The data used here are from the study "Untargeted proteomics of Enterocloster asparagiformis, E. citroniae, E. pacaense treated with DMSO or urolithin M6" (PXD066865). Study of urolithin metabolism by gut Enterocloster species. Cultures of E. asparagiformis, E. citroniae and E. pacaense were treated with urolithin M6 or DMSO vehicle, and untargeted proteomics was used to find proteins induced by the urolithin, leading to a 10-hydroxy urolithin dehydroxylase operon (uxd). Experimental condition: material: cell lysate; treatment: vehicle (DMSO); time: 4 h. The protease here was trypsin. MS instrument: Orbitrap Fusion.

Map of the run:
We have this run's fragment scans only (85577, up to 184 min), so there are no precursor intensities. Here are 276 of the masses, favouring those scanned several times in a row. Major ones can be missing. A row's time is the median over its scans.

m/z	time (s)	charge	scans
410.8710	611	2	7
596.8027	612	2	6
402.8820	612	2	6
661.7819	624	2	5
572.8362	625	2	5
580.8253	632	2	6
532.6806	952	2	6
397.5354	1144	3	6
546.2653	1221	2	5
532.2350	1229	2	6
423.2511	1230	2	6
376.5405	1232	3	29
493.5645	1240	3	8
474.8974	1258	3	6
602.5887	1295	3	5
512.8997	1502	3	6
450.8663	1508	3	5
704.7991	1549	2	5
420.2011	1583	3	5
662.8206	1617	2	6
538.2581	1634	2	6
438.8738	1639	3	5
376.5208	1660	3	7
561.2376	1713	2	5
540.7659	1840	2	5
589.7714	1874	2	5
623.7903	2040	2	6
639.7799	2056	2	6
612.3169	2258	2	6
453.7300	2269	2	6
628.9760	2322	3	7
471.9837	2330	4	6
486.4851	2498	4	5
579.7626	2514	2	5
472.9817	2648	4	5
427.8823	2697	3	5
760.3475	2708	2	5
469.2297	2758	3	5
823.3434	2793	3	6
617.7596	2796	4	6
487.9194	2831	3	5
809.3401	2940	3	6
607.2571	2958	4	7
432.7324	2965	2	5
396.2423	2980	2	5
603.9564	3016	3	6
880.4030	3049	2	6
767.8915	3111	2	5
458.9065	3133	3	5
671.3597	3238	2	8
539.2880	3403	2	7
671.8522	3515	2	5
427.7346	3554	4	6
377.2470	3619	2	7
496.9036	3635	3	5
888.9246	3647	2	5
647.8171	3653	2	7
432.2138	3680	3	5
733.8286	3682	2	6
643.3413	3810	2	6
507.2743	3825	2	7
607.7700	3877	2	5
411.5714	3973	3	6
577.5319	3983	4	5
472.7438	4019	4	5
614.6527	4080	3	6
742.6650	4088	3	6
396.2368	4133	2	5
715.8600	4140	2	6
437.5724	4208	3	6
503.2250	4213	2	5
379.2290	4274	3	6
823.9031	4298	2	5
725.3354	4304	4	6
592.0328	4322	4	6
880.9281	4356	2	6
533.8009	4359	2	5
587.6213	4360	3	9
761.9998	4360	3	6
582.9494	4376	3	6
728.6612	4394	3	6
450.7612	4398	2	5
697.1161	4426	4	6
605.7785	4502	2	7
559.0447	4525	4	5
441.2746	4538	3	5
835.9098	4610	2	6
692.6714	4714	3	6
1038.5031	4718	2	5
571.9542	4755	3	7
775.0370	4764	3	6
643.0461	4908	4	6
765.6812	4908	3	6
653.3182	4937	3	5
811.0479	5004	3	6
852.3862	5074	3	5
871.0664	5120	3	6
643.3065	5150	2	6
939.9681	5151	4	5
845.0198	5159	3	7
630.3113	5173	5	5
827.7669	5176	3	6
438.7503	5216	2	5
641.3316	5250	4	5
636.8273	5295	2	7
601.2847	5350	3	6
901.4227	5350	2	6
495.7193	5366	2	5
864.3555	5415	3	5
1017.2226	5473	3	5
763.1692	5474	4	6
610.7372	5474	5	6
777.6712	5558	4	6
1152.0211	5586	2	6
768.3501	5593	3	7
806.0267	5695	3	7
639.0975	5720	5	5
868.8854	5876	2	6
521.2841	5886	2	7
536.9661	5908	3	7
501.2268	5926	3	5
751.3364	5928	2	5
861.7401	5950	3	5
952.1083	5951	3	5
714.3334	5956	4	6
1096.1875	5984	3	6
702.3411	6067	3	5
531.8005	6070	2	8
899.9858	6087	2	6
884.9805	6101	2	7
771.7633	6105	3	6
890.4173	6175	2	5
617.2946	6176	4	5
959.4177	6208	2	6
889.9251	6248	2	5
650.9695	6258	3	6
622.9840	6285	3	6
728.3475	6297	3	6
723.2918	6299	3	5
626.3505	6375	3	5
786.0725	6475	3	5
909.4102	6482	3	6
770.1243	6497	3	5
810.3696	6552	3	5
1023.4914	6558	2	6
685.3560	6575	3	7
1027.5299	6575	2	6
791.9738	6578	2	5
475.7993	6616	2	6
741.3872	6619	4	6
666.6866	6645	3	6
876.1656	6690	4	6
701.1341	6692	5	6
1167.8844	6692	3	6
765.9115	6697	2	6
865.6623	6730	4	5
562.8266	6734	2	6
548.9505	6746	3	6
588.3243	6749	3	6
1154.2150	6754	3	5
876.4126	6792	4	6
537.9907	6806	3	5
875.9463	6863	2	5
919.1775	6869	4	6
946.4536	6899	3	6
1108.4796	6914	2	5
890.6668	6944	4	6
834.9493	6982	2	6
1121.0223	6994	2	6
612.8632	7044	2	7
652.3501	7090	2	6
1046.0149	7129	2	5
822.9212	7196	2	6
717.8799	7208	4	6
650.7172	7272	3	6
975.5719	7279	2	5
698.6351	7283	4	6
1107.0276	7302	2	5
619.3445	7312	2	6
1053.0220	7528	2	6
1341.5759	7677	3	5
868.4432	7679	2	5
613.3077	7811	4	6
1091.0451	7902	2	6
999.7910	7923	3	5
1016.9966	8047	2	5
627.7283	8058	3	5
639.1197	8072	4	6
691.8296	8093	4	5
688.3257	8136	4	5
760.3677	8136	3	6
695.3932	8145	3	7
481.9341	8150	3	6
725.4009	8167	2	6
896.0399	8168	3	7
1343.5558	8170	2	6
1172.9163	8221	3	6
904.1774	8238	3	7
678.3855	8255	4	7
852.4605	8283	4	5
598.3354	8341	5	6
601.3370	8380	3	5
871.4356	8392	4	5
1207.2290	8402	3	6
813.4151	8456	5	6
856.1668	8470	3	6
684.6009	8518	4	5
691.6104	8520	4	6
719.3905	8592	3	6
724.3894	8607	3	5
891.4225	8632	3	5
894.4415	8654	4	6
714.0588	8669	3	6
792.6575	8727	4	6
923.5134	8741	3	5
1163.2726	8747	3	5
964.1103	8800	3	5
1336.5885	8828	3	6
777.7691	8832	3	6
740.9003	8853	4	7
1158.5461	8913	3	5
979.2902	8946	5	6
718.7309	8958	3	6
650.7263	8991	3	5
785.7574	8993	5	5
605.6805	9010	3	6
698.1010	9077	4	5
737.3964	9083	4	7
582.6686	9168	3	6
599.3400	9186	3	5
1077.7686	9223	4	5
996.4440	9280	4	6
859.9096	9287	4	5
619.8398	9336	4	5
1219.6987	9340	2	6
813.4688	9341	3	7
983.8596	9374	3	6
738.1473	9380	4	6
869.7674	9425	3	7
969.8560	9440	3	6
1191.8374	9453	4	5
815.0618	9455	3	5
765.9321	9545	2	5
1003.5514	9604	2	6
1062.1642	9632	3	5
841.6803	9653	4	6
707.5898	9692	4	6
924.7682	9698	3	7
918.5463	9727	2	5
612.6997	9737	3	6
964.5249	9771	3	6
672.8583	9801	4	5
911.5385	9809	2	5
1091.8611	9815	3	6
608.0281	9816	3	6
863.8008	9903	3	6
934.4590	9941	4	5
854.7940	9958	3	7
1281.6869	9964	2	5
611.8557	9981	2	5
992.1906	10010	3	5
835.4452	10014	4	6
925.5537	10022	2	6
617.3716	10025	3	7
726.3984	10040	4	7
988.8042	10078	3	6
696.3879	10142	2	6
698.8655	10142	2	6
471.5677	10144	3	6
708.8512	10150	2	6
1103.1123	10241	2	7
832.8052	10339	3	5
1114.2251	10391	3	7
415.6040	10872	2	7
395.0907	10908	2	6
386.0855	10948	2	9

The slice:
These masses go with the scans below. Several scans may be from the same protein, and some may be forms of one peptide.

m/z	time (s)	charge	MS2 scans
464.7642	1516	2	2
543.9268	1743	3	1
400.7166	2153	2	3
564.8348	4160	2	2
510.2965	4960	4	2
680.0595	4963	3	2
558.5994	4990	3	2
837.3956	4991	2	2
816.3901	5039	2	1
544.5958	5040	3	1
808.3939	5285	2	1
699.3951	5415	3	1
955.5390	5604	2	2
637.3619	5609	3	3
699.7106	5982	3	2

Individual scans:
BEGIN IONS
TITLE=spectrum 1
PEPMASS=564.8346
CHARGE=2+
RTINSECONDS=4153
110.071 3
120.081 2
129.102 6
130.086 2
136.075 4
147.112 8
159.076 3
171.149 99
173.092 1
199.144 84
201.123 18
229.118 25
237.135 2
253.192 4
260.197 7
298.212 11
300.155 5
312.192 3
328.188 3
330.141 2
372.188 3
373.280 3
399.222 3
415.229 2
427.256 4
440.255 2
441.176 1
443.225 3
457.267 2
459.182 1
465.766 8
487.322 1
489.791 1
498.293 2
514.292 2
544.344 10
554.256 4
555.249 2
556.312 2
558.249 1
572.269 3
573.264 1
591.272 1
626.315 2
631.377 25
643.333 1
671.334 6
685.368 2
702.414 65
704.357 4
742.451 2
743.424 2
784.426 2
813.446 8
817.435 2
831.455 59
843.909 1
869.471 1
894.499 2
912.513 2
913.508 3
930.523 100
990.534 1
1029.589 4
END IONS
Rank 1: VVVEASGNIIK
Est. probability: 99%
Lower-ranked matches: none close
From: UPF0597 protein ABID13_002835 (ABID13_002835, A0A3E2VS49, Enterocloster citroniae)
Fragment ions: 930.523 [y9], 171.149 [a2], 199.144 [b2], 702.414 [y7], 831.455 [y8], 631.377 [y6], 229.118 [internal VE], 201.123 [internal VE-CO], 298.212 [b3], 544.344 [y5], 813.446 [y8-H2O], 147.112 [y1], 465.766 [y9++], 260.197 [y2], 129.102 [y1-H2O], 300.155 [internal VEA], 1029.589 [y10], 427.256 [b4], 328.188 [internal VVE], 399.222 [internal VVEA], 372.188 [internal SGNI], 373.280 [y3], 159.076 [internal AS], 130.086 [y1-NH3], 912.513 [y9-H2O], 330.141 [internal ASGN], 498.293 [b5], 487.322 [y4], 869.471 [b9]

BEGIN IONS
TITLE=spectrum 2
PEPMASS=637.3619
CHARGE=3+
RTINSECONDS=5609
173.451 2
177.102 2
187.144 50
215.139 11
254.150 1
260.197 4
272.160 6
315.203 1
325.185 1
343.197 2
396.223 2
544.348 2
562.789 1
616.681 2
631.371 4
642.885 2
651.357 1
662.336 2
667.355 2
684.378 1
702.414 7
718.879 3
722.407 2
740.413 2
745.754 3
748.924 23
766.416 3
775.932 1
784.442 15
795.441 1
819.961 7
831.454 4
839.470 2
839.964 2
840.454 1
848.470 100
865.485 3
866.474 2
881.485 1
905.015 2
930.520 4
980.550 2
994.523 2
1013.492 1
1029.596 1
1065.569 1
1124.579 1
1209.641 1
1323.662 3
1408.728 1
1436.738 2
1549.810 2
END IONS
Against scan 1, this peptide measures about 781.41 Da heavier. Shared peaks include scan 1's y2, y5, y6, y7, y8, y9 and y10. Shifted by that mass: scan 1's b2 to 980.550 (b10 here).
Rank 1: TLGAAPDRVVVEASGNIIK
Est. probability: 99%
Lower-ranked matches: none close
From: UPF0597 protein ABID13_002835 (ABID13_002835, A0A3E2VS49, Enterocloster citroniae)
Fragment ions: 848.470 [y17++], 187.144 [y3++], 748.924 [y14++], 784.442 [y15++], 215.139 [b2], 819.961 [y16++], 702.414 [y7], 272.160 [b3], 831.454 [y8], 930.520 [y9], 260.197 [y2], 631.371 [y6], 839.964 [y17-NH3++], 343.197 [b4], 396.223 [b5-H2O], 642.885 [y12++], 740.413 [y14-NH3++], 905.015 [y18++], 839.470 [y17-H2O++], 980.550 [b10], 544.348 [y5], 325.185 [b4-H2O], 881.485 [b9], 315.203 [a4], 1029.596 [y10], 254.150 [b3-H2O], 775.932 [y15-NH3++]

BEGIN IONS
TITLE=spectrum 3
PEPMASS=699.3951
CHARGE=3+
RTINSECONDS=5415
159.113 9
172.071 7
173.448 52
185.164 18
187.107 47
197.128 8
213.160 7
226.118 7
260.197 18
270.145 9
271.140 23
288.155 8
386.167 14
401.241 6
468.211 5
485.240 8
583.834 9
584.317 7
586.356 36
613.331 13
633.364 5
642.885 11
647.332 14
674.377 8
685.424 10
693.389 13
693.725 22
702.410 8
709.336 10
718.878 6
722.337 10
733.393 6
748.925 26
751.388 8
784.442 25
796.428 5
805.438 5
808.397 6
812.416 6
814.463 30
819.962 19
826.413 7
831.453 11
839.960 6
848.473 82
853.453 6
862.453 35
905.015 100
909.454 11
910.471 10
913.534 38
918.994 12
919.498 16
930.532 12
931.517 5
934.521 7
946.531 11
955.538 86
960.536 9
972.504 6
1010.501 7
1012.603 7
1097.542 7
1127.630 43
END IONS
Relative to scan 2, the neutral mass is about 186.10 Da heavier. Shared peaks include that scan's y8, y9, y12++, y14++, y15++, y16++, y17++ and y18++. Moved by the same mass: scan 2's b2 to 401.241 (b3 here).
Rank 1: K[Carboxymethyl]TLGAAPDRVVVEASGNIIK
Est. probability: 75%
Lower-ranked matches: none close
From: UPF0597 protein ABID13_002835 (ABID13_002835, A0A3E2VS49, Enterocloster citroniae), if the peptide is right
Fragment ions: 905.015 [y18++], 955.538 [y19++], 848.473 [y17++], 862.453 [b17++], 748.925 [y14++], 784.442 [y15++], 693.725 [parent-NH3+++], 819.962 [y16++], 260.197 [y2], 919.498 [b18++ isotope], 693.389 [parent-H2O+++], 930.532 [y9], 918.994 [b18++], 831.453 [y8], 946.531 [y19-H2O++], 642.885 [y12++], 159.113 [a1], 583.834 [b11++], 270.145 [b2-H2O], 702.410 [y7], 288.155 [b2], 172.071 [internal GN], 401.241 [b3], 853.453 [b17-H2O++], 812.416 [b8], 839.960 [y17-NH3++], 796.428 [b16-H2O++], 633.364 [b12++], 805.438 [b16++]

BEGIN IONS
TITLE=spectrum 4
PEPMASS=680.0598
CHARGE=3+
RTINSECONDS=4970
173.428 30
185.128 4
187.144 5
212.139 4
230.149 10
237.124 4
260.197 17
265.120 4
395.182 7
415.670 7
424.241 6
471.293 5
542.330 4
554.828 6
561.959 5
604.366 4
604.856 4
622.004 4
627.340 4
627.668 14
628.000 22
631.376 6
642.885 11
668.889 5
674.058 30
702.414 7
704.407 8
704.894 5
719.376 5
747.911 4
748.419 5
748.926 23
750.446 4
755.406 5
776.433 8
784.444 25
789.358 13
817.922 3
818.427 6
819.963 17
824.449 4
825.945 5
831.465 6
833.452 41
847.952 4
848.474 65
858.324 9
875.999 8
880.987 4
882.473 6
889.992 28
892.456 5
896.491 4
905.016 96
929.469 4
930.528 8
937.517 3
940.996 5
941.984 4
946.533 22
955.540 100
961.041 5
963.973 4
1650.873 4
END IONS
Against scan 2, this peptide measures about 128.09 Da heavier. Shared peaks include that scan's y8, y9, y12++, y14++, y15++, y16++, y17++ and y18++. Shifted by that mass: scan 2's b4 to 471.293 (b5 here).
Rank 1: KTLGAAPDRVVVEASGNIIK
Est. probability: 99%
Lower-ranked matches: none close
From: UPF0597 protein ABID13_002835 (ABID13_002835, A0A3E2VS49, Enterocloster citroniae)
Fragment ions: 955.540 [y19++], 905.016 [y18++], 848.474 [y17++], 833.452 [b17++], 674.058 [parent-H2O+++], 889.992 [b18++], 784.444 [y15++], 748.926 [y14++], 946.533 [b19++], 260.197 [y2], 819.963 [y16++], 642.885 [y12++], 230.149 [b2], 704.407 [b14++], 776.433 [b16++], 930.528 [y9], 702.414 [y7], 831.465 [y8], 631.376 [y6], 554.828 [b11++], 187.144 [y3++], 471.293 [b5], 748.419 [b15++ isotope], 668.889 [b13++], 542.330 [b6], 212.139 [b2-H2O], 880.987 [b18-H2O++], 747.911 [b15++], 824.449 [b17-H2O++], 604.366 [b12++]

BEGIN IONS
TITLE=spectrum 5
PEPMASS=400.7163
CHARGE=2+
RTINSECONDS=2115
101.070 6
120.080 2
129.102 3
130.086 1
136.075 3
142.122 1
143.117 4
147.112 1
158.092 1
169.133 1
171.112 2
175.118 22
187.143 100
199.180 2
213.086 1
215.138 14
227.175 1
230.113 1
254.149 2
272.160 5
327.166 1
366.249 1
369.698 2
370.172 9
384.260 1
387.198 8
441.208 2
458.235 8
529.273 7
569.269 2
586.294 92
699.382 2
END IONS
Rank 1: TLGAAPDR
Est. probability: 99%
Lower-ranked matches: none close
From: UPF0597 protein ABID13_002835 (ABID13_002835, A0A3E2VS49, Enterocloster citroniae)
Fragment ions: 187.143 [a2], 586.294 [y6], 175.118 [y1], 215.138 [b2], 370.172 [y3-NH3], 458.235 [y4], 387.198 [y3], 529.273 [y5], 272.160 [b3], 143.117 [internal LG-CO], 699.382 [y7], 441.208 [y4-NH3], 171.112 [internal LG], 254.149 [b3-H2O], 569.269 [y6-NH3], 158.092 [y1-NH3], 213.086 [internal PD]

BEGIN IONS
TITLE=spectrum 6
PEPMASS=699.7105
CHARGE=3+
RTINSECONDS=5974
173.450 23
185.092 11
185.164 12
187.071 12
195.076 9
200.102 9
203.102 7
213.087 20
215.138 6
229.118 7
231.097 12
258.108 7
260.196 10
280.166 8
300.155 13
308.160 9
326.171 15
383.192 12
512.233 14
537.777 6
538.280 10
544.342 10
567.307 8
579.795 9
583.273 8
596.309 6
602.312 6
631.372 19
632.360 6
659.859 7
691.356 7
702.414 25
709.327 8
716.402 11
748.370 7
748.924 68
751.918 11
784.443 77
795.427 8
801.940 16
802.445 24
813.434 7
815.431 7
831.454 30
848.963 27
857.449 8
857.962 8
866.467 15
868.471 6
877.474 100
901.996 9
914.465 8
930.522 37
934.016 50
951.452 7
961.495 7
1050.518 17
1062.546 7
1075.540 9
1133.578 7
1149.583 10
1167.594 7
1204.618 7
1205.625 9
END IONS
Relative to scan 1, this peptide measures about 968.46 Da heavier. Shared peaks include that scan's y2, y5, y6, y7, y8 and y9. Shifted by that mass: scan 1's b2 to 1167.594 (b11 here).
Rank 1: ETLGEAPDRVVVEASGNIIK
Est. probability: 99%
Lower-ranked matches: none close
From: a variant or close relative of UPF0597 protein ABID13_002835 (ABID13_002835, A0A3E2VS49, Enterocloster citroniae)
Fragment ions: 877.474 [y17++], 784.443 [y15++], 748.924 [y14++], 934.016 [y18++], 930.522 [y9], 831.454 [y8], 848.963 [y16++], 702.414 [y7], 213.087 [b2-H2O], 631.372 [y6], 1050.518 [b10-H2O], 326.171 [b3-H2O], 512.233 [b5-H2O], 300.155 [internal LGE], 383.192 [b4-H2O], 187.071 [internal GE], 231.097 [b2], 260.196 [y2], 1149.583 [b11-H2O], 544.342 [y5], 583.273 [b6-H2O], 951.452 [b9-H2O], 203.102 [a2], 258.108 [internal GEA], 1167.594 [b11], 229.118 [internal VE], 215.138 [internal TL], 868.471 [y17-H2O++]

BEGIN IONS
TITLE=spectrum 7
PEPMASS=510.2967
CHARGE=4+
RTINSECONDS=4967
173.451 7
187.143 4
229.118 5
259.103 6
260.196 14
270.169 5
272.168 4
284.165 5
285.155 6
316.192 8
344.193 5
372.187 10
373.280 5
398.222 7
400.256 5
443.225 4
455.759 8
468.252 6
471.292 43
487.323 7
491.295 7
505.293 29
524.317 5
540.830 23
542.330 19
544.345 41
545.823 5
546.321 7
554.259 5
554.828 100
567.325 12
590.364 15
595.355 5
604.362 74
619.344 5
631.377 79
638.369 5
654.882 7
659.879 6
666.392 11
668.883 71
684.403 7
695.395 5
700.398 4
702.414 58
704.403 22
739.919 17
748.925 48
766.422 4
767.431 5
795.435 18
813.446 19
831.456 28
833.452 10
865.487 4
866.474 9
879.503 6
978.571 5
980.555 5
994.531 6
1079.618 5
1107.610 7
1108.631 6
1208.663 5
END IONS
The same neutral mass as scan 4, at another charge and at about the same time. Recurring here: that scan's b14++, b17++, y2, y3++, y6, y7, y8 and y14++.
Rank 1: KTLGAAPDRVVVEASGNIIK
Est. probability: 99%
Lower-ranked matches: none close
From: UPF0597 protein ABID13_002835 (ABID13_002835, A0A3E2VS49, Enterocloster citroniae)
Fragment ions: 554.828 [b11++], 631.377 [y6], 604.362 [b12++], 668.883 [b13++], 702.414 [y7], 748.925 [y14++], 471.292 [b5], 544.345 [y5], 505.293 [b10++], 831.456 [y8], 704.403 [b14++], 542.330 [b6], 813.446 [y8-H2O], 739.919 [y14-H2O++], 260.196 [y2], 567.325 [internal PDRVV], 666.392 [internal PDRVVV], 833.452 [b17++], 372.187 [internal SGNI], 316.192 [y6++], 455.759 [b9++], 684.403 [y7-H2O], 487.323 [y4], 546.321 [b11-H2O++ isotope], 285.155 [internal GNI], 659.879 [b13-H2O++], 259.103 [internal SGN], 595.355 [b12-H2O++], 524.317 [b6-H2O], 695.395 [b14-H2O++], 545.823 [b11-H2O++], 373.280 [y3], 229.118 [internal VE], 400.256 [b4], 187.143 [y3++], 700.398 [y13++]

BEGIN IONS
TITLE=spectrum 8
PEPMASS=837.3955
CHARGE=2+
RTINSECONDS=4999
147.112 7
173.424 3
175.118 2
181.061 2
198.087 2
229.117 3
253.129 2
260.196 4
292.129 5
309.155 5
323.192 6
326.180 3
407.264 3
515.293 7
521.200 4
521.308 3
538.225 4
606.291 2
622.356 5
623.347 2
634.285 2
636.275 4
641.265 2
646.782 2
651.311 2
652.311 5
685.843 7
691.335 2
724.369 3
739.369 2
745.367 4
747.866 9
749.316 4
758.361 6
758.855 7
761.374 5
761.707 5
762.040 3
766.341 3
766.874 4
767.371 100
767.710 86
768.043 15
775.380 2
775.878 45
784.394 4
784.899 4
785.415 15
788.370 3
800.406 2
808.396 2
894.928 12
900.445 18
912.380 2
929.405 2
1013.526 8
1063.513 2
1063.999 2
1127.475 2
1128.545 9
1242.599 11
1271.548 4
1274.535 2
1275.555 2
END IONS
Rank 1: [Acetyl]-M[Oxidation]NKNDIDYTNFIK
Est. probability: 99%
Lower-ranked matches: none close
From: UPF0597 protein ABID13_002835 (ABID13_002835, A0A3E2VS49, Enterocloster citroniae)
Fragment ions: 900.445 [y7], 785.415 [y6], 1242.599 [y10], 1128.545 [y9], 1013.526 [y8], 685.843 [y11++], 147.112 [y1], 622.356 [y5], 260.196 [y2], 521.308 [y4], 407.264 [y3]

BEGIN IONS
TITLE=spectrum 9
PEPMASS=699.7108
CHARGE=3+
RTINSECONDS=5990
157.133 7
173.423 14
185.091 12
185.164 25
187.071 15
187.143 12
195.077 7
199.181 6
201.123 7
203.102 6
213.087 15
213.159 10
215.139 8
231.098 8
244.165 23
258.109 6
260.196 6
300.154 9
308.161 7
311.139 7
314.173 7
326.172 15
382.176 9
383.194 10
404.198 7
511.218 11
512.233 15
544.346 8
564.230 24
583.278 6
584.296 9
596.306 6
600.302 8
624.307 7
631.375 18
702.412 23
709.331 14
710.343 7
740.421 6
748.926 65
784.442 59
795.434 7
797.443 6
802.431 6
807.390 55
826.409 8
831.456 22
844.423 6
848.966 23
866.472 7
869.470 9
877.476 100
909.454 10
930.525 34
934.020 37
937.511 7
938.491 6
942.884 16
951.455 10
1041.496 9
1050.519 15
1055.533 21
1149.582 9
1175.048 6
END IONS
The same precursor as scan 6 and at about the same time. Recurring here: that scan's y7, y8, y9, y14++, y15++, y16++, y17++ and y18++.
Rank 1: ETLGEAPDRVVVEASGNIIK
Est. probability: 99%
Lower-ranked matches: none close
From: a variant or close relative of UPF0597 protein ABID13_002835 (ABID13_002835, A0A3E2VS49, Enterocloster citroniae)
Fragment ions: 877.476 [y17++], 748.926 [y14++], 784.442 [y15++], 934.020 [y18++], 930.525 [y9], 848.966 [y16++], 244.165 [y4++], 702.412 [y7], 831.456 [y8], 631.375 [y6], 1050.519 [b10-H2O], 326.172 [b3-H2O], 512.233 [b5-H2O], 187.071 [internal GE], 213.087 [b2-H2O], 187.143 [y3++], 383.194 [b4-H2O], 951.455 [b9-H2O], 584.296 [b11++], 300.154 [internal LGE], 1149.582 [b11-H2O], 215.139 [internal TL], 544.346 [y5], 231.098 [b2], 260.196 [y2], 203.102 [a2], 740.421 [y14-NH3++], 258.109 [internal GEA], 583.278 [b6-H2O]

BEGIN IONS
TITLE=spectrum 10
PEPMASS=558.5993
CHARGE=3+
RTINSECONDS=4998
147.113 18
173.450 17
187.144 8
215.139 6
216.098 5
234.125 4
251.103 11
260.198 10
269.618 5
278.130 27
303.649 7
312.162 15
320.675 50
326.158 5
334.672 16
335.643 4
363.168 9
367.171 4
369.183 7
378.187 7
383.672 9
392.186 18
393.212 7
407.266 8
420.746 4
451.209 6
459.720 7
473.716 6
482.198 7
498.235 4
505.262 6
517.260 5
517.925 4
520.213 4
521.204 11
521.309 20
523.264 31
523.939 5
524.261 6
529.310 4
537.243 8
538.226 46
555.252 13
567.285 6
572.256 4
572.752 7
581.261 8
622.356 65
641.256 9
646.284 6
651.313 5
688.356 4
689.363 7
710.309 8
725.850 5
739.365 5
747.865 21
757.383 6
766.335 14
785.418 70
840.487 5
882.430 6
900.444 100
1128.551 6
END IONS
Same neutral mass as scan 8, in a different charge state and at about the same time. Shared peaks include scan 8's y1, y2, y3, y4, y5, y6, y7 and y9.
Rank 1: [Acetyl]-M[Oxidation]NKNDIDYTNFIK
Est. probability: 95%
Lower-ranked matches: none close
From: UPF0597 protein ABID13_002835 (ABID13_002835, A0A3E2VS49, Enterocloster citroniae)
Fragment ions: 900.444 [y7], 785.418 [y6], 622.356 [y5], 521.309 [y4], 147.113 [y1], 260.198 [y2], 363.168 [internal TNF], 407.266 [y3], 393.212 [y6++], 882.430 [y7-H2O], 1128.551 [y9]

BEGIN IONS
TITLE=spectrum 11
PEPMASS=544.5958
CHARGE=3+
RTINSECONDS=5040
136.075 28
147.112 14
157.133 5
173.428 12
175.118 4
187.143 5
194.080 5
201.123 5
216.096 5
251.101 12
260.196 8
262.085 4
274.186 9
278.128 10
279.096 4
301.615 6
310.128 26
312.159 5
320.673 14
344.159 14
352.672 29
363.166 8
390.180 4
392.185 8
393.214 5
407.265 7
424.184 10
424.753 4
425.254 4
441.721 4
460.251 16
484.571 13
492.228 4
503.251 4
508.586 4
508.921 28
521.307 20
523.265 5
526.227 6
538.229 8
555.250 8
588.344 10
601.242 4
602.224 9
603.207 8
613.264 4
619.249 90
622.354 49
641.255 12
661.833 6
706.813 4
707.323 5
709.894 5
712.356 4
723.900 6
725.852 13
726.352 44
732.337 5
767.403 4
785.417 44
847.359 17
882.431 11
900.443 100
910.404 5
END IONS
Against scan 10, the neutral mass is about 42.01 Da lighter. Recurring here: scan 10's y1, y2, y3, y4, y5, y6, y6++ and y7.
Rank 1: M[Oxidation]NKNDIDYTNFIK
Est. probability: 99%
Lower-ranked matches: none close
From: UPF0597 protein ABID13_002835 (ABID13_002835, A0A3E2VS49, Enterocloster citroniae)
Fragment ions: 900.443 [y7], 619.249 [b5], 622.354 [y5], 785.417 [y6], 136.075 [imm. Y], 310.128 [b5++], 521.307 [y4], 847.359 [b7], 147.112 [y1], 251.101 [internal DY-CO], 882.431 [y7-H2O], 424.184 [b7++], 602.224 [b5-NH3], 555.250 [b5-CH4SO], 363.166 [internal TNF], 260.196 [y2], 407.265 [y3], 301.615 [b5-NH3++], 526.227 [internal YTNF], 732.337 [b6], 393.214 [y6++], 216.096 [internal TN], 523.265 [parent-CH4SO+++], 279.096 [internal DY], 441.721 [y7-H2O++], 613.264 [b10++], 767.403 [y6-H2O], 601.242 [b5-H2O], 262.085 [b2], 390.180 [b3]

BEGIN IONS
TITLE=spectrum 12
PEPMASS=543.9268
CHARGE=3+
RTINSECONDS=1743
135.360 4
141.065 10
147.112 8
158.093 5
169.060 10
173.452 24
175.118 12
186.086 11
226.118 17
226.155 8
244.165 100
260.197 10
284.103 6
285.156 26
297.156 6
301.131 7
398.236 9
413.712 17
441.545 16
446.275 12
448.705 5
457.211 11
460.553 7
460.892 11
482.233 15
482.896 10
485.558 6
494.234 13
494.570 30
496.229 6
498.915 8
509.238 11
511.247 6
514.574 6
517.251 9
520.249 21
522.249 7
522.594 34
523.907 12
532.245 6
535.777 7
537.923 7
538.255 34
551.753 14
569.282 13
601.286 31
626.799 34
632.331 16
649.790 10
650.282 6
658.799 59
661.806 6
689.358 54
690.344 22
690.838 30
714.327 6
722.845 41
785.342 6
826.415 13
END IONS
Rank 1: ANKDVM[Oxidation]EHGGESALR
Est. probability: 99%
Lower-ranked matches: none close
From: a variant or close relative of UPF0597 protein ABID13_002835 (ABID13_002835, A0A3E2VS49, Enterocloster citroniae)
Fragment ions: 658.799 [y12++], 689.358 [y7], 722.845 [y13++], 538.255 [parent-NH3+++], 522.594 [parent-CH4SO+++], 626.799 [y12-CH4SO++], 601.286 [y11++], 520.249 [y14+++], 413.712 [y8++], 632.331 [y6], 482.233 [y13+++], 551.753 [y10++], 826.415 [y8], 569.282 [y11-CH4SO++], 175.118 [y1], 446.275 [y4], 186.086 [b2], 649.790 [y12-H2O++], 169.060 [b2-NH3], 537.923 [parent-H2O+++], 511.247 [b5-NH3], 297.156 [b3-NH3], 650.282 [y12-NH3++], 714.327 [y13-NH3++], 158.093 [a2]

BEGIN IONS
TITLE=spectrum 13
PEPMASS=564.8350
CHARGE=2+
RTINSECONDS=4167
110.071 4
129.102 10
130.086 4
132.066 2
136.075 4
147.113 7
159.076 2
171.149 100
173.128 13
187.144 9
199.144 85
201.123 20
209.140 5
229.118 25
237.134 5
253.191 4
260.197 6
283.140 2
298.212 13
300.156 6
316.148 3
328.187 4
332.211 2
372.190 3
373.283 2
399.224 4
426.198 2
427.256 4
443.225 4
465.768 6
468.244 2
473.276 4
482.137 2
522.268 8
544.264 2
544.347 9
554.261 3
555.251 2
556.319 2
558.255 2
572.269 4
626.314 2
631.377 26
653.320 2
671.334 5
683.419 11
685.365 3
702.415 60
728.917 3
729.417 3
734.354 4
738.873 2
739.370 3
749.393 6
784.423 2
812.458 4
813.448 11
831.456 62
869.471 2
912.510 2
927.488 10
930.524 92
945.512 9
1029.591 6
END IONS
Same precursor as scan 1 and at about the same time. The peaks in common include scan 1's y3, y5, y6, y7, y8, y9, y9++ and y10.
Rank 1: VVVEASGNIIK
Est. probability: 99%
Lower-ranked matches: none close
From: UPF0597 protein ABID13_002835 (ABID13_002835, A0A3E2VS49, Enterocloster citroniae)
Fragment ions: 171.149 [a2], 930.524 [y9], 199.144 [b2], 831.456 [y8], 702.415 [y7], 631.377 [y6], 229.118 [internal VE], 298.212 [b3], 813.448 [y8-H2O], 129.102 [y1-H2O], 544.347 [y5], 147.113 [y1], 300.156 [internal VEA], 465.768 [y9++], 260.197 [y2], 1029.591 [y10], 328.187 [internal VVE], 427.256 [b4], 399.224 [internal VVEA], 130.086 [y1-NH3], 372.190 [internal SGNI], 912.510 [y9-H2O], 373.283 [y3], 159.076 [internal AS], 869.471 [b9], 556.319 [parent-NH3++]
Probable second peptide in the scan: TVDEPILAGGR (2+, m/z 564.31): 201.123 [b2], 316.148 [b3], 683.419 [y7], 812.458 [y8], 927.488 [y9]

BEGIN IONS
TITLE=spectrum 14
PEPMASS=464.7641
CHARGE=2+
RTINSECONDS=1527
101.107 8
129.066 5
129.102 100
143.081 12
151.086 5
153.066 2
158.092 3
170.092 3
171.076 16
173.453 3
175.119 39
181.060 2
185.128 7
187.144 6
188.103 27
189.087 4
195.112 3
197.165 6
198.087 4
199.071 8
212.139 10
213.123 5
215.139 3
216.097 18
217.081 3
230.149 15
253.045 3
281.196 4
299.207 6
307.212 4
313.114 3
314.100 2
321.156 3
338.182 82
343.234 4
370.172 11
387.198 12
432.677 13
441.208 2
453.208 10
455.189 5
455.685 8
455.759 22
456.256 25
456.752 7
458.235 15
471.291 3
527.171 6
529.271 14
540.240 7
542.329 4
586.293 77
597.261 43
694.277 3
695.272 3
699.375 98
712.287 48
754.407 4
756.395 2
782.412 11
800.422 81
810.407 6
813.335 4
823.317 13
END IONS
Compared with scan 5, the neutral mass is about 128.10 Da heavier. Shared peaks include scan 5's y1, y3, y4, y5, y6 and y7. Shifted by that mass: scan 5's b2 to 343.234 (b3 here).
Rank 1: KTLGAAPDR
Est. probability: 99%
Lower-ranked matches: none close
From: UPF0597 protein ABID13_002835 (ABID13_002835, A0A3E2VS49, Enterocloster citroniae)
Fragment ions: 699.375 [y7], 800.422 [y8], 586.293 [y6], 175.119 [y1], 455.759 [parent-H2O++], 230.149 [b2], 458.235 [y4], 529.271 [y5], 143.081 [internal AA], 387.198 [y3], 370.172 [y3-NH3], 782.412 [y8-H2O], 212.139 [b2-H2O], 101.107 [a1], 187.144 [internal TL-CO], 213.123 [b2-NH3], 129.066 [internal GA], 542.329 [b6], 754.407 [b8], 343.234 [b3], 471.291 [b5], 158.092 [y1-NH3], 215.139 [internal TL], 441.208 [y4-NH3]
Probable second peptide in the scan: NTDGSDYR (2+, m/z 464.19): 216.097 [b2], 338.182 [y2], 453.208 [y3], 540.240 [y4], 597.261 [y5], 712.287 [y6], 813.335 [y7]

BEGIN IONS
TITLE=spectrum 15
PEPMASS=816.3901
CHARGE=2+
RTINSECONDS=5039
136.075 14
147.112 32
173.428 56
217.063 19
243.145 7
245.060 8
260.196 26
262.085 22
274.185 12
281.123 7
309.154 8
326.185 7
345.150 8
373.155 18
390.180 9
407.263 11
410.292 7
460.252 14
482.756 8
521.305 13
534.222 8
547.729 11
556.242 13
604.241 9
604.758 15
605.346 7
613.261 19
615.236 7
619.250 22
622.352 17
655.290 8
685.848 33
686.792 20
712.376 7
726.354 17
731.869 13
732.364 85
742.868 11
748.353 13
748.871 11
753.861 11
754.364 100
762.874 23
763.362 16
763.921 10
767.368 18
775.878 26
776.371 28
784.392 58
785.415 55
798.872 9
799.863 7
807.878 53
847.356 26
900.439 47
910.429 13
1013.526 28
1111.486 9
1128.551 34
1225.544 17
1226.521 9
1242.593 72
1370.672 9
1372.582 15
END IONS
Same neutral mass as scan 11, at another charge and at about the same time. Shared peaks include scan 11's b10++, y1, y2, y3, y4, y5, y6 and y7.
Rank 1: M[Oxidation]NKNDIDYTNFIK
Est. probability: 99%
Lower-ranked matches: none close
From: UPF0597 protein ABID13_002835 (ABID13_002835, A0A3E2VS49, Enterocloster citroniae)
Fragment ions: 1242.593 [y10], 784.392 [parent-CH4SO++], 785.415 [y6], 807.878 [parent-NH3++], 900.439 [y7], 1128.551 [y9], 685.848 [y11++], 147.112 [y1], 1013.526 [y8], 260.196 [y2], 847.356 [b7], 619.250 [b5], 262.085 [b2], 686.792 [b11++], 613.261 [b10++], 373.155 [b3-NH3], 622.352 [y5], 1372.582 [b11], 136.075 [imm. Y], 521.305 [y4], 556.242 [b9++], 547.729 [b9-NH3++], 407.263 [y3], 742.868 [y12++], 390.180 [b3], 245.060 [b2-NH3], 243.145 [internal NK]

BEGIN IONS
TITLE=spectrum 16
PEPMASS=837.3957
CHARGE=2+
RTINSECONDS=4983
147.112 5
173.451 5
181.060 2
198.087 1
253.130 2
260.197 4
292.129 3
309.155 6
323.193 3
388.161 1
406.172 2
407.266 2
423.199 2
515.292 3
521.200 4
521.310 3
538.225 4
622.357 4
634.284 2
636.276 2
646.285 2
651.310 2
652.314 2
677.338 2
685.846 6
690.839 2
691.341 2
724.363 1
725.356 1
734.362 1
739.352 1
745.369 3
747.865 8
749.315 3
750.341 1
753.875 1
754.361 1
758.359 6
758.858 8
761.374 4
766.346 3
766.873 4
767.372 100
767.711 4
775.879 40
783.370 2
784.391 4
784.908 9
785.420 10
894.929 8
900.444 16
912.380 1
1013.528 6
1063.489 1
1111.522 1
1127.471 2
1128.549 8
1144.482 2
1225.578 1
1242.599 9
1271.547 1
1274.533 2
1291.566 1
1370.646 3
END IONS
The same precursor as scan 8 and at about the same time. The peaks in common include that scan's y4, y5, y6, y7, y8, y9, y10 and y11++.
Rank 1: [Acetyl]-M[Oxidation]NKNDIDYTNFIK
Est. probability: 99%
Lower-ranked matches: none close
From: UPF0597 protein ABID13_002835 (ABID13_002835, A0A3E2VS49, Enterocloster citroniae)
Fragment ions: 900.444 [y7], 785.420 [y6], 1242.599 [y10], 1128.549 [y9], 1013.528 [y8], 685.846 [y11++], 147.112 [y1], 622.357 [y5], 260.197 [y2], 521.310 [y4], 407.266 [y3], 677.338 [y11-NH3++], 1225.578 [y10-NH3], 734.362 [y12-NH3++], 1111.522 [y9-NH3]

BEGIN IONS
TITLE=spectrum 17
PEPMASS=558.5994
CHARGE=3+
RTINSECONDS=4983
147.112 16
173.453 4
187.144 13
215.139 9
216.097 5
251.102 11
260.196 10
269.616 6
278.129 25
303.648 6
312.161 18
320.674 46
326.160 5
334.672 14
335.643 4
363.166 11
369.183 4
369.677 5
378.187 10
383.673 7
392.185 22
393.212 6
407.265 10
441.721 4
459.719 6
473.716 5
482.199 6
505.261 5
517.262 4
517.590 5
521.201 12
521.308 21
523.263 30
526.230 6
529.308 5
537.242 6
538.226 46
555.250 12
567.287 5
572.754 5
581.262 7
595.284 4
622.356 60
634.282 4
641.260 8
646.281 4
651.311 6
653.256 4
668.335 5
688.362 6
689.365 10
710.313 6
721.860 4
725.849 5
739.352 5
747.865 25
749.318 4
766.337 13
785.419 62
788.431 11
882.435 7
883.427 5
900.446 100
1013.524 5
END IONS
Same neutral mass as scan 8, at another charge and at about the same time. The peaks in common include scan 8's y1, y2, y3, y4, y5, y6, y7 and y8.
Rank 1: [Acetyl]-M[Oxidation]NKNDIDYTNFIK
Est. probability: 95%
Lower-ranked matches: none close
From: UPF0597 protein ABID13_002835 (ABID13_002835, A0A3E2VS49, Enterocloster citroniae)
Fragment ions: 900.446 [y7], 785.419 [y6], 622.356 [y5], 521.308 [y4], 147.112 [y1], 363.166 [internal TNF], 407.265 [y3], 260.196 [y2], 882.435 [y7-H2O], 393.212 [y6++], 526.230 [internal YTNF], 1013.524 [y8], 883.427 [y7-NH3], 441.721 [y7-H2O++]

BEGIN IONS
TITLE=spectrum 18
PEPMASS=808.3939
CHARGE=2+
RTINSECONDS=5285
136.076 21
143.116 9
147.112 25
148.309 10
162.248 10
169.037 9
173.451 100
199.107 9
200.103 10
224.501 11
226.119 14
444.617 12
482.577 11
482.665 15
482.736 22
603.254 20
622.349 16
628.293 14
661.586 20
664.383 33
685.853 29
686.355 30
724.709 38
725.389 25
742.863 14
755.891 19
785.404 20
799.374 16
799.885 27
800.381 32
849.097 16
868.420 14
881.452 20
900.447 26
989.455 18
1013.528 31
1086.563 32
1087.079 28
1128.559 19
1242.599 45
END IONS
Compared with scan 11, this peptide measures about 15.99 Da lighter. The peaks in common include scan 11's y1, y5, y6 and y7. Shifted by that mass: scan 11's b5 to 603.254.
Rank 1: MNKNDIDYTNFIK
Est. probability: 99%
Lower-ranked matches: none close
From: UPF0597 protein ABID13_002835 (ABID13_002835, A0A3E2VS49, Enterocloster citroniae)
Fragment ions: 1242.599 [y10], 800.381 [parent-NH3++ isotope], 1013.528 [y8], 686.355 [y11++ isotope], 685.853 [y11++], 799.885 [parent-NH3++], 900.447 [y7], 147.112 [y1], 136.076 [imm. Y], 603.254 [b5], 785.404 [y6], 1128.559 [y9], 622.349 [y5], 799.374 [parent-H2O++], 742.863 [y12++]

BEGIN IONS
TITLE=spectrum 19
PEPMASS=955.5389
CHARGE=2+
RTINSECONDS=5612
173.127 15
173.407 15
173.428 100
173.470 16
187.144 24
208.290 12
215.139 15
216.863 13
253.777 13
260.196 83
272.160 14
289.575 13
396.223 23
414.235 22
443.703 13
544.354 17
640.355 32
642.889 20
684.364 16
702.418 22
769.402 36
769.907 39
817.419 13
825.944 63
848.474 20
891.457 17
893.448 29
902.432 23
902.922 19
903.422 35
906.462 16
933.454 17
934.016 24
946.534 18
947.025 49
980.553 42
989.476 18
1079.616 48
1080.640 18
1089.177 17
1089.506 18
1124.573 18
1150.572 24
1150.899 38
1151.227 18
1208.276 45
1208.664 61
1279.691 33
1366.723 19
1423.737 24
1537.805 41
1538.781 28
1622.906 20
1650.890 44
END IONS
Same neutral mass as scan 2, in a different charge state and at about the same time. Shared peaks include that scan's b2, b3, b10, y2, y5, y7, y12++ and y17++.
Rank 1: TLGAAPDRVVVEASGNIIK
Est. probability: 99%
Lower-ranked matches: none close
From: UPF0597 protein ABID13_002835 (ABID13_002835, A0A3E2VS49, Enterocloster citroniae)
Fragment ions: 260.196 [y2], 825.944 [b17++], 1208.664 [b12], 947.025 [parent-NH3++], 1079.616 [b11], 1650.890 [b17], 980.553 [b10], 1537.805 [b16], 769.907 [b16++ isotope], 769.402 [b16++], 1279.691 [b13], 640.355 [b13++], 1423.737 [b15], 187.144 [a2], 396.223 [b5-H2O], 414.235 [b5], 702.418 [y7], 642.889 [y12++], 848.474 [y17++], 1366.723 [b14], 946.534 [parent-H2O++], 544.354 [y5], 215.139 [b2], 272.160 [b3], 817.419 [b17-NH3++]

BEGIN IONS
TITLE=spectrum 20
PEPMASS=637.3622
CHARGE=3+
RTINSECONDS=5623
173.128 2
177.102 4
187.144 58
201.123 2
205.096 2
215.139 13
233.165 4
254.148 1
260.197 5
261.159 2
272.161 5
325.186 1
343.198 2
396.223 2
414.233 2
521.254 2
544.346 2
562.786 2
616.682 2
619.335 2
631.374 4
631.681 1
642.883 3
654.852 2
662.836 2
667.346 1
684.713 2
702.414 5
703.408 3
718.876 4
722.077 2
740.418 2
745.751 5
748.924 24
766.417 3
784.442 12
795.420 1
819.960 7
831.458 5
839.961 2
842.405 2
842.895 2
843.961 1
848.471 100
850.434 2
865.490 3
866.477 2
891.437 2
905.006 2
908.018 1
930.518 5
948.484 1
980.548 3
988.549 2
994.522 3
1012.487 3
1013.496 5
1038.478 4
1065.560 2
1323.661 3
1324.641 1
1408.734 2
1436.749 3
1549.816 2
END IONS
Same precursor as scan 2 and at about the same time. Recurring here: scan 2's y8, y9, y12++, y14++, y15++, y16++, y17++ and y18++.
Rank 1: TLGAAPDRVVVEASGNIIK
Est. probability: 99%
Lower-ranked matches: none close
From: UPF0597 protein ABID13_002835 (ABID13_002835, A0A3E2VS49, Enterocloster citroniae)
Fragment ions: 848.471 [y17++], 187.144 [y3++], 748.924 [y14++], 215.139 [b2], 784.442 [y15++], 819.960 [y16++], 702.414 [y7], 272.161 [b3], 930.518 [y9], 831.458 [y8], 260.197 [y2], 631.374 [y6], 642.883 [y12++], 980.548 [b10], 396.223 [b5-H2O], 905.006 [y18++], 414.233 [b5], 740.418 [y14-NH3++], 839.961 [y17-NH3++], 343.198 [b4], 544.346 [y5], 631.681 [parent-NH3+++], 325.186 [b4-H2O], 254.148 [b3-H2O]

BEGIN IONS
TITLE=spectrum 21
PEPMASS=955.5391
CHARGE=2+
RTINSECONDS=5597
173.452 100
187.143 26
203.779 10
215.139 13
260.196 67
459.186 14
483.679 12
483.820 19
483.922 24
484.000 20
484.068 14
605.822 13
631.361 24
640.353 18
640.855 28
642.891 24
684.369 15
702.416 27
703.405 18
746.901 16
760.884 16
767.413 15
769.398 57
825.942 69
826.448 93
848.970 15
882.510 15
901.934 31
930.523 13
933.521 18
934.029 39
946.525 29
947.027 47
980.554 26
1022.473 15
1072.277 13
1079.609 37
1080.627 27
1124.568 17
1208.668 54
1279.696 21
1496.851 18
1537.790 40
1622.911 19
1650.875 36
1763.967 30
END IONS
Same neutral mass as scan 2, in a different charge state and at about the same time. The peaks in common include scan 2's b2, b10, y2, y7, y9 and y12++.
Rank 1: TLGAAPDRVVVEASGNIIK
Est. probability: 99%
Lower-ranked matches: none close
From: UPF0597 protein ABID13_002835 (ABID13_002835, A0A3E2VS49, Enterocloster citroniae)
Fragment ions: 826.448 [b17++ isotope], 825.942 [b17++], 260.196 [y2], 769.398 [b16++], 1208.668 [b12], 947.027 [parent-NH3++], 1537.790 [b16], 1079.609 [b11], 1650.875 [b17], 1763.967 [b18], 946.525 [parent-H2O++], 640.855 [b13++ isotope], 702.416 [y7], 187.143 [a2], 980.554 [b10], 642.891 [y12++], 1279.696 [b13], 640.353 [b13++], 1496.851 [y14], 760.884 [b16-NH3++], 930.523 [y9], 215.139 [b2]

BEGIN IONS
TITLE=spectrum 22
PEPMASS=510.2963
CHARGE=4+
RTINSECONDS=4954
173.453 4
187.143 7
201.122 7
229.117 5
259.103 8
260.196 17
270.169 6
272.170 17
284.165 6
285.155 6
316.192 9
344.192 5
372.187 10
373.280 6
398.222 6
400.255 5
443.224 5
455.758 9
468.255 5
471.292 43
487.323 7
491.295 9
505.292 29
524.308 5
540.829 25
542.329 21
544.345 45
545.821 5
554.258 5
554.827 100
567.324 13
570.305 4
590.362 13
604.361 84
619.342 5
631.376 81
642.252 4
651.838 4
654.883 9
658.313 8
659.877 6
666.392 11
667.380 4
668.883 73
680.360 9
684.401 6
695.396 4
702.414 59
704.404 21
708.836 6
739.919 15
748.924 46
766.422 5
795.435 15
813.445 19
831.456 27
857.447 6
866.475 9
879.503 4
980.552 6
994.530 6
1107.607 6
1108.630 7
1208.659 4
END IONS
Same neutral mass as scan 4, at another charge and at about the same time. Recurring here: that scan's b13++, b14++, y2, y3++, y6, y7, y8 and y14++.
Rank 1: KTLGAAPDRVVVEASGNIIK
Est. probability: 99%
Lower-ranked matches: none close
From: UPF0597 protein ABID13_002835 (ABID13_002835, A0A3E2VS49, Enterocloster citroniae)
Fragment ions: 554.827 [b11++], 604.361 [b12++], 631.376 [y6], 668.883 [b13++], 702.414 [y7], 748.924 [y14++], 544.345 [y5], 471.292 [b5], 505.292 [b10++], 831.456 [y8], 542.329 [b6], 704.404 [b14++], 813.445 [y8-H2O], 260.196 [y2], 739.919 [y14-H2O++], 567.324 [internal PDRVV], 666.392 [internal PDRVVV], 372.187 [internal SGNI], 455.758 [b9++], 316.192 [y6++], 259.103 [internal SGN], 487.323 [y4], 201.122 [internal VE-CO], 187.143 [y3++], 659.877 [b13-H2O++], 285.155 [internal GNI], 373.280 [y3], 684.401 [y7-H2O], 229.117 [internal VE], 468.255 [internal PDRV], 545.821 [b11-H2O++], 400.255 [b4], 695.396 [b14-H2O++]

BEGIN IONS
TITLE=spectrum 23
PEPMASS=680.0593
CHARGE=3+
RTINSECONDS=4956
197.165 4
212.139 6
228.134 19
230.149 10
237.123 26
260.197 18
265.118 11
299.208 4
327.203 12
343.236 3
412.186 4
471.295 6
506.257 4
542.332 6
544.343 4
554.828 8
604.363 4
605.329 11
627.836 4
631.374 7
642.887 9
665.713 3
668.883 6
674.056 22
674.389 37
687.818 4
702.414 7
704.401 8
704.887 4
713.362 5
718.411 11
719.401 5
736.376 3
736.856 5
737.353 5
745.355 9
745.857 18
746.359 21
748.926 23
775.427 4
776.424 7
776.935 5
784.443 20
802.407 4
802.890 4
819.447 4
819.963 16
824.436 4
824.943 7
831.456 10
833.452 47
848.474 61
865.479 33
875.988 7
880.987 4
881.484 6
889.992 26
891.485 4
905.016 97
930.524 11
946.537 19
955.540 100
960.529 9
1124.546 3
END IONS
Same neutral mass as scan 22, at another charge and at about the same time. Shared peaks include scan 22's b13++, b14++, y2, y5, y6, y7, y8 and y14++.
Rank 1: KTLGAAPDRVVVEASGNIIK
Est. probability: 99%
Lower-ranked matches: none close
From: UPF0597 protein ABID13_002835 (ABID13_002835, A0A3E2VS49, Enterocloster citroniae)
Fragment ions: 955.540 [y19++], 905.016 [y18++], 848.474 [y17++], 833.452 [b17++], 674.389 [parent-NH3+++], 889.992 [b18++], 748.926 [y14++], 674.056 [parent-H2O+++], 784.443 [y15++], 946.537 [b19++], 228.134 [internal NI], 260.197 [y2], 819.963 [y16++], 930.524 [y9], 230.149 [b2], 831.456 [y8], 642.887 [y12++], 704.401 [b14++], 554.828 [b11++], 702.414 [y7], 824.943 [b17-NH3++], 631.374 [y6], 776.424 [b16++], 212.139 [b2-H2O], 542.332 [b6], 668.883 [b13++], 881.484 [b18-NH3++], 471.295 [b5], 880.987 [b18-H2O++], 604.363 [b12++], 544.343 [y5], 343.236 [b3]

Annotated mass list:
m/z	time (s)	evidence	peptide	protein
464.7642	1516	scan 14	KTLGAAPDR	UPF0597 protein ABID13_002835 (A0A3E2VS49)
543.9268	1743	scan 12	ANKDVM[Oxidation]EHGGESALR	a variant or close relative of UPF0597 protein ABID13_002835 (A0A3E2VS49)
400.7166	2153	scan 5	TLGAAPDR	UPF0597 protein ABID13_002835 (A0A3E2VS49)
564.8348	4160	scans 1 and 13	VVVEASGNIIK	UPF0597 protein ABID13_002835 (A0A3E2VS49)
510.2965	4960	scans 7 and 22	KTLGAAPDRVVVEASGNIIK	UPF0597 protein ABID13_002835 (A0A3E2VS49)
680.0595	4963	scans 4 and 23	KTLGAAPDRVVVEASGNIIK	UPF0597 protein ABID13_002835 (A0A3E2VS49)
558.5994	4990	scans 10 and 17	[Acetyl]-M[Oxidation]NKNDIDYTNFIK	UPF0597 protein ABID13_002835 (A0A3E2VS49)
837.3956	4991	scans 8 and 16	[Acetyl]-M[Oxidation]NKNDIDYTNFIK	UPF0597 protein ABID13_002835 (A0A3E2VS49)
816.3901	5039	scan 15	M[Oxidation]NKNDIDYTNFIK	UPF0597 protein ABID13_002835 (A0A3E2VS49)
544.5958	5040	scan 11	M[Oxidation]NKNDIDYTNFIK	UPF0597 protein ABID13_002835 (A0A3E2VS49)
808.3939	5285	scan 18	MNKNDIDYTNFIK	UPF0597 protein ABID13_002835 (A0A3E2VS49)
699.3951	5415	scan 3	K[Carboxymethyl]TLGAAPDRVVVEASGNIIK (uncertain)	UPF0597 protein ABID13_002835 (A0A3E2VS49), if the peptide is right
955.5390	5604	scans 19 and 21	TLGAAPDRVVVEASGNIIK	UPF0597 protein ABID13_002835 (A0A3E2VS49)
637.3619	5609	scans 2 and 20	TLGAAPDRVVVEASGNIIK	UPF0597 protein ABID13_002835 (A0A3E2VS49)
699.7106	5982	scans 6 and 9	ETLGEAPDRVVVEASGNIIK	a variant or close relative of UPF0597 protein ABID13_002835 (A0A3E2VS49)

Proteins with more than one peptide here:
- Scans 1, 2, 4, 5, 6, 7, 8, 9, 10, 11, 12, 13, 14, 15, 16, 17, 18, 19, 20, 21, 22 and 23: 8 peptides of UPF0597 protein ABID13_002835 (ABID13_002835, A0A3E2VS49, Enterocloster citroniae) or of its close relatives. Scan 3 may belong here too.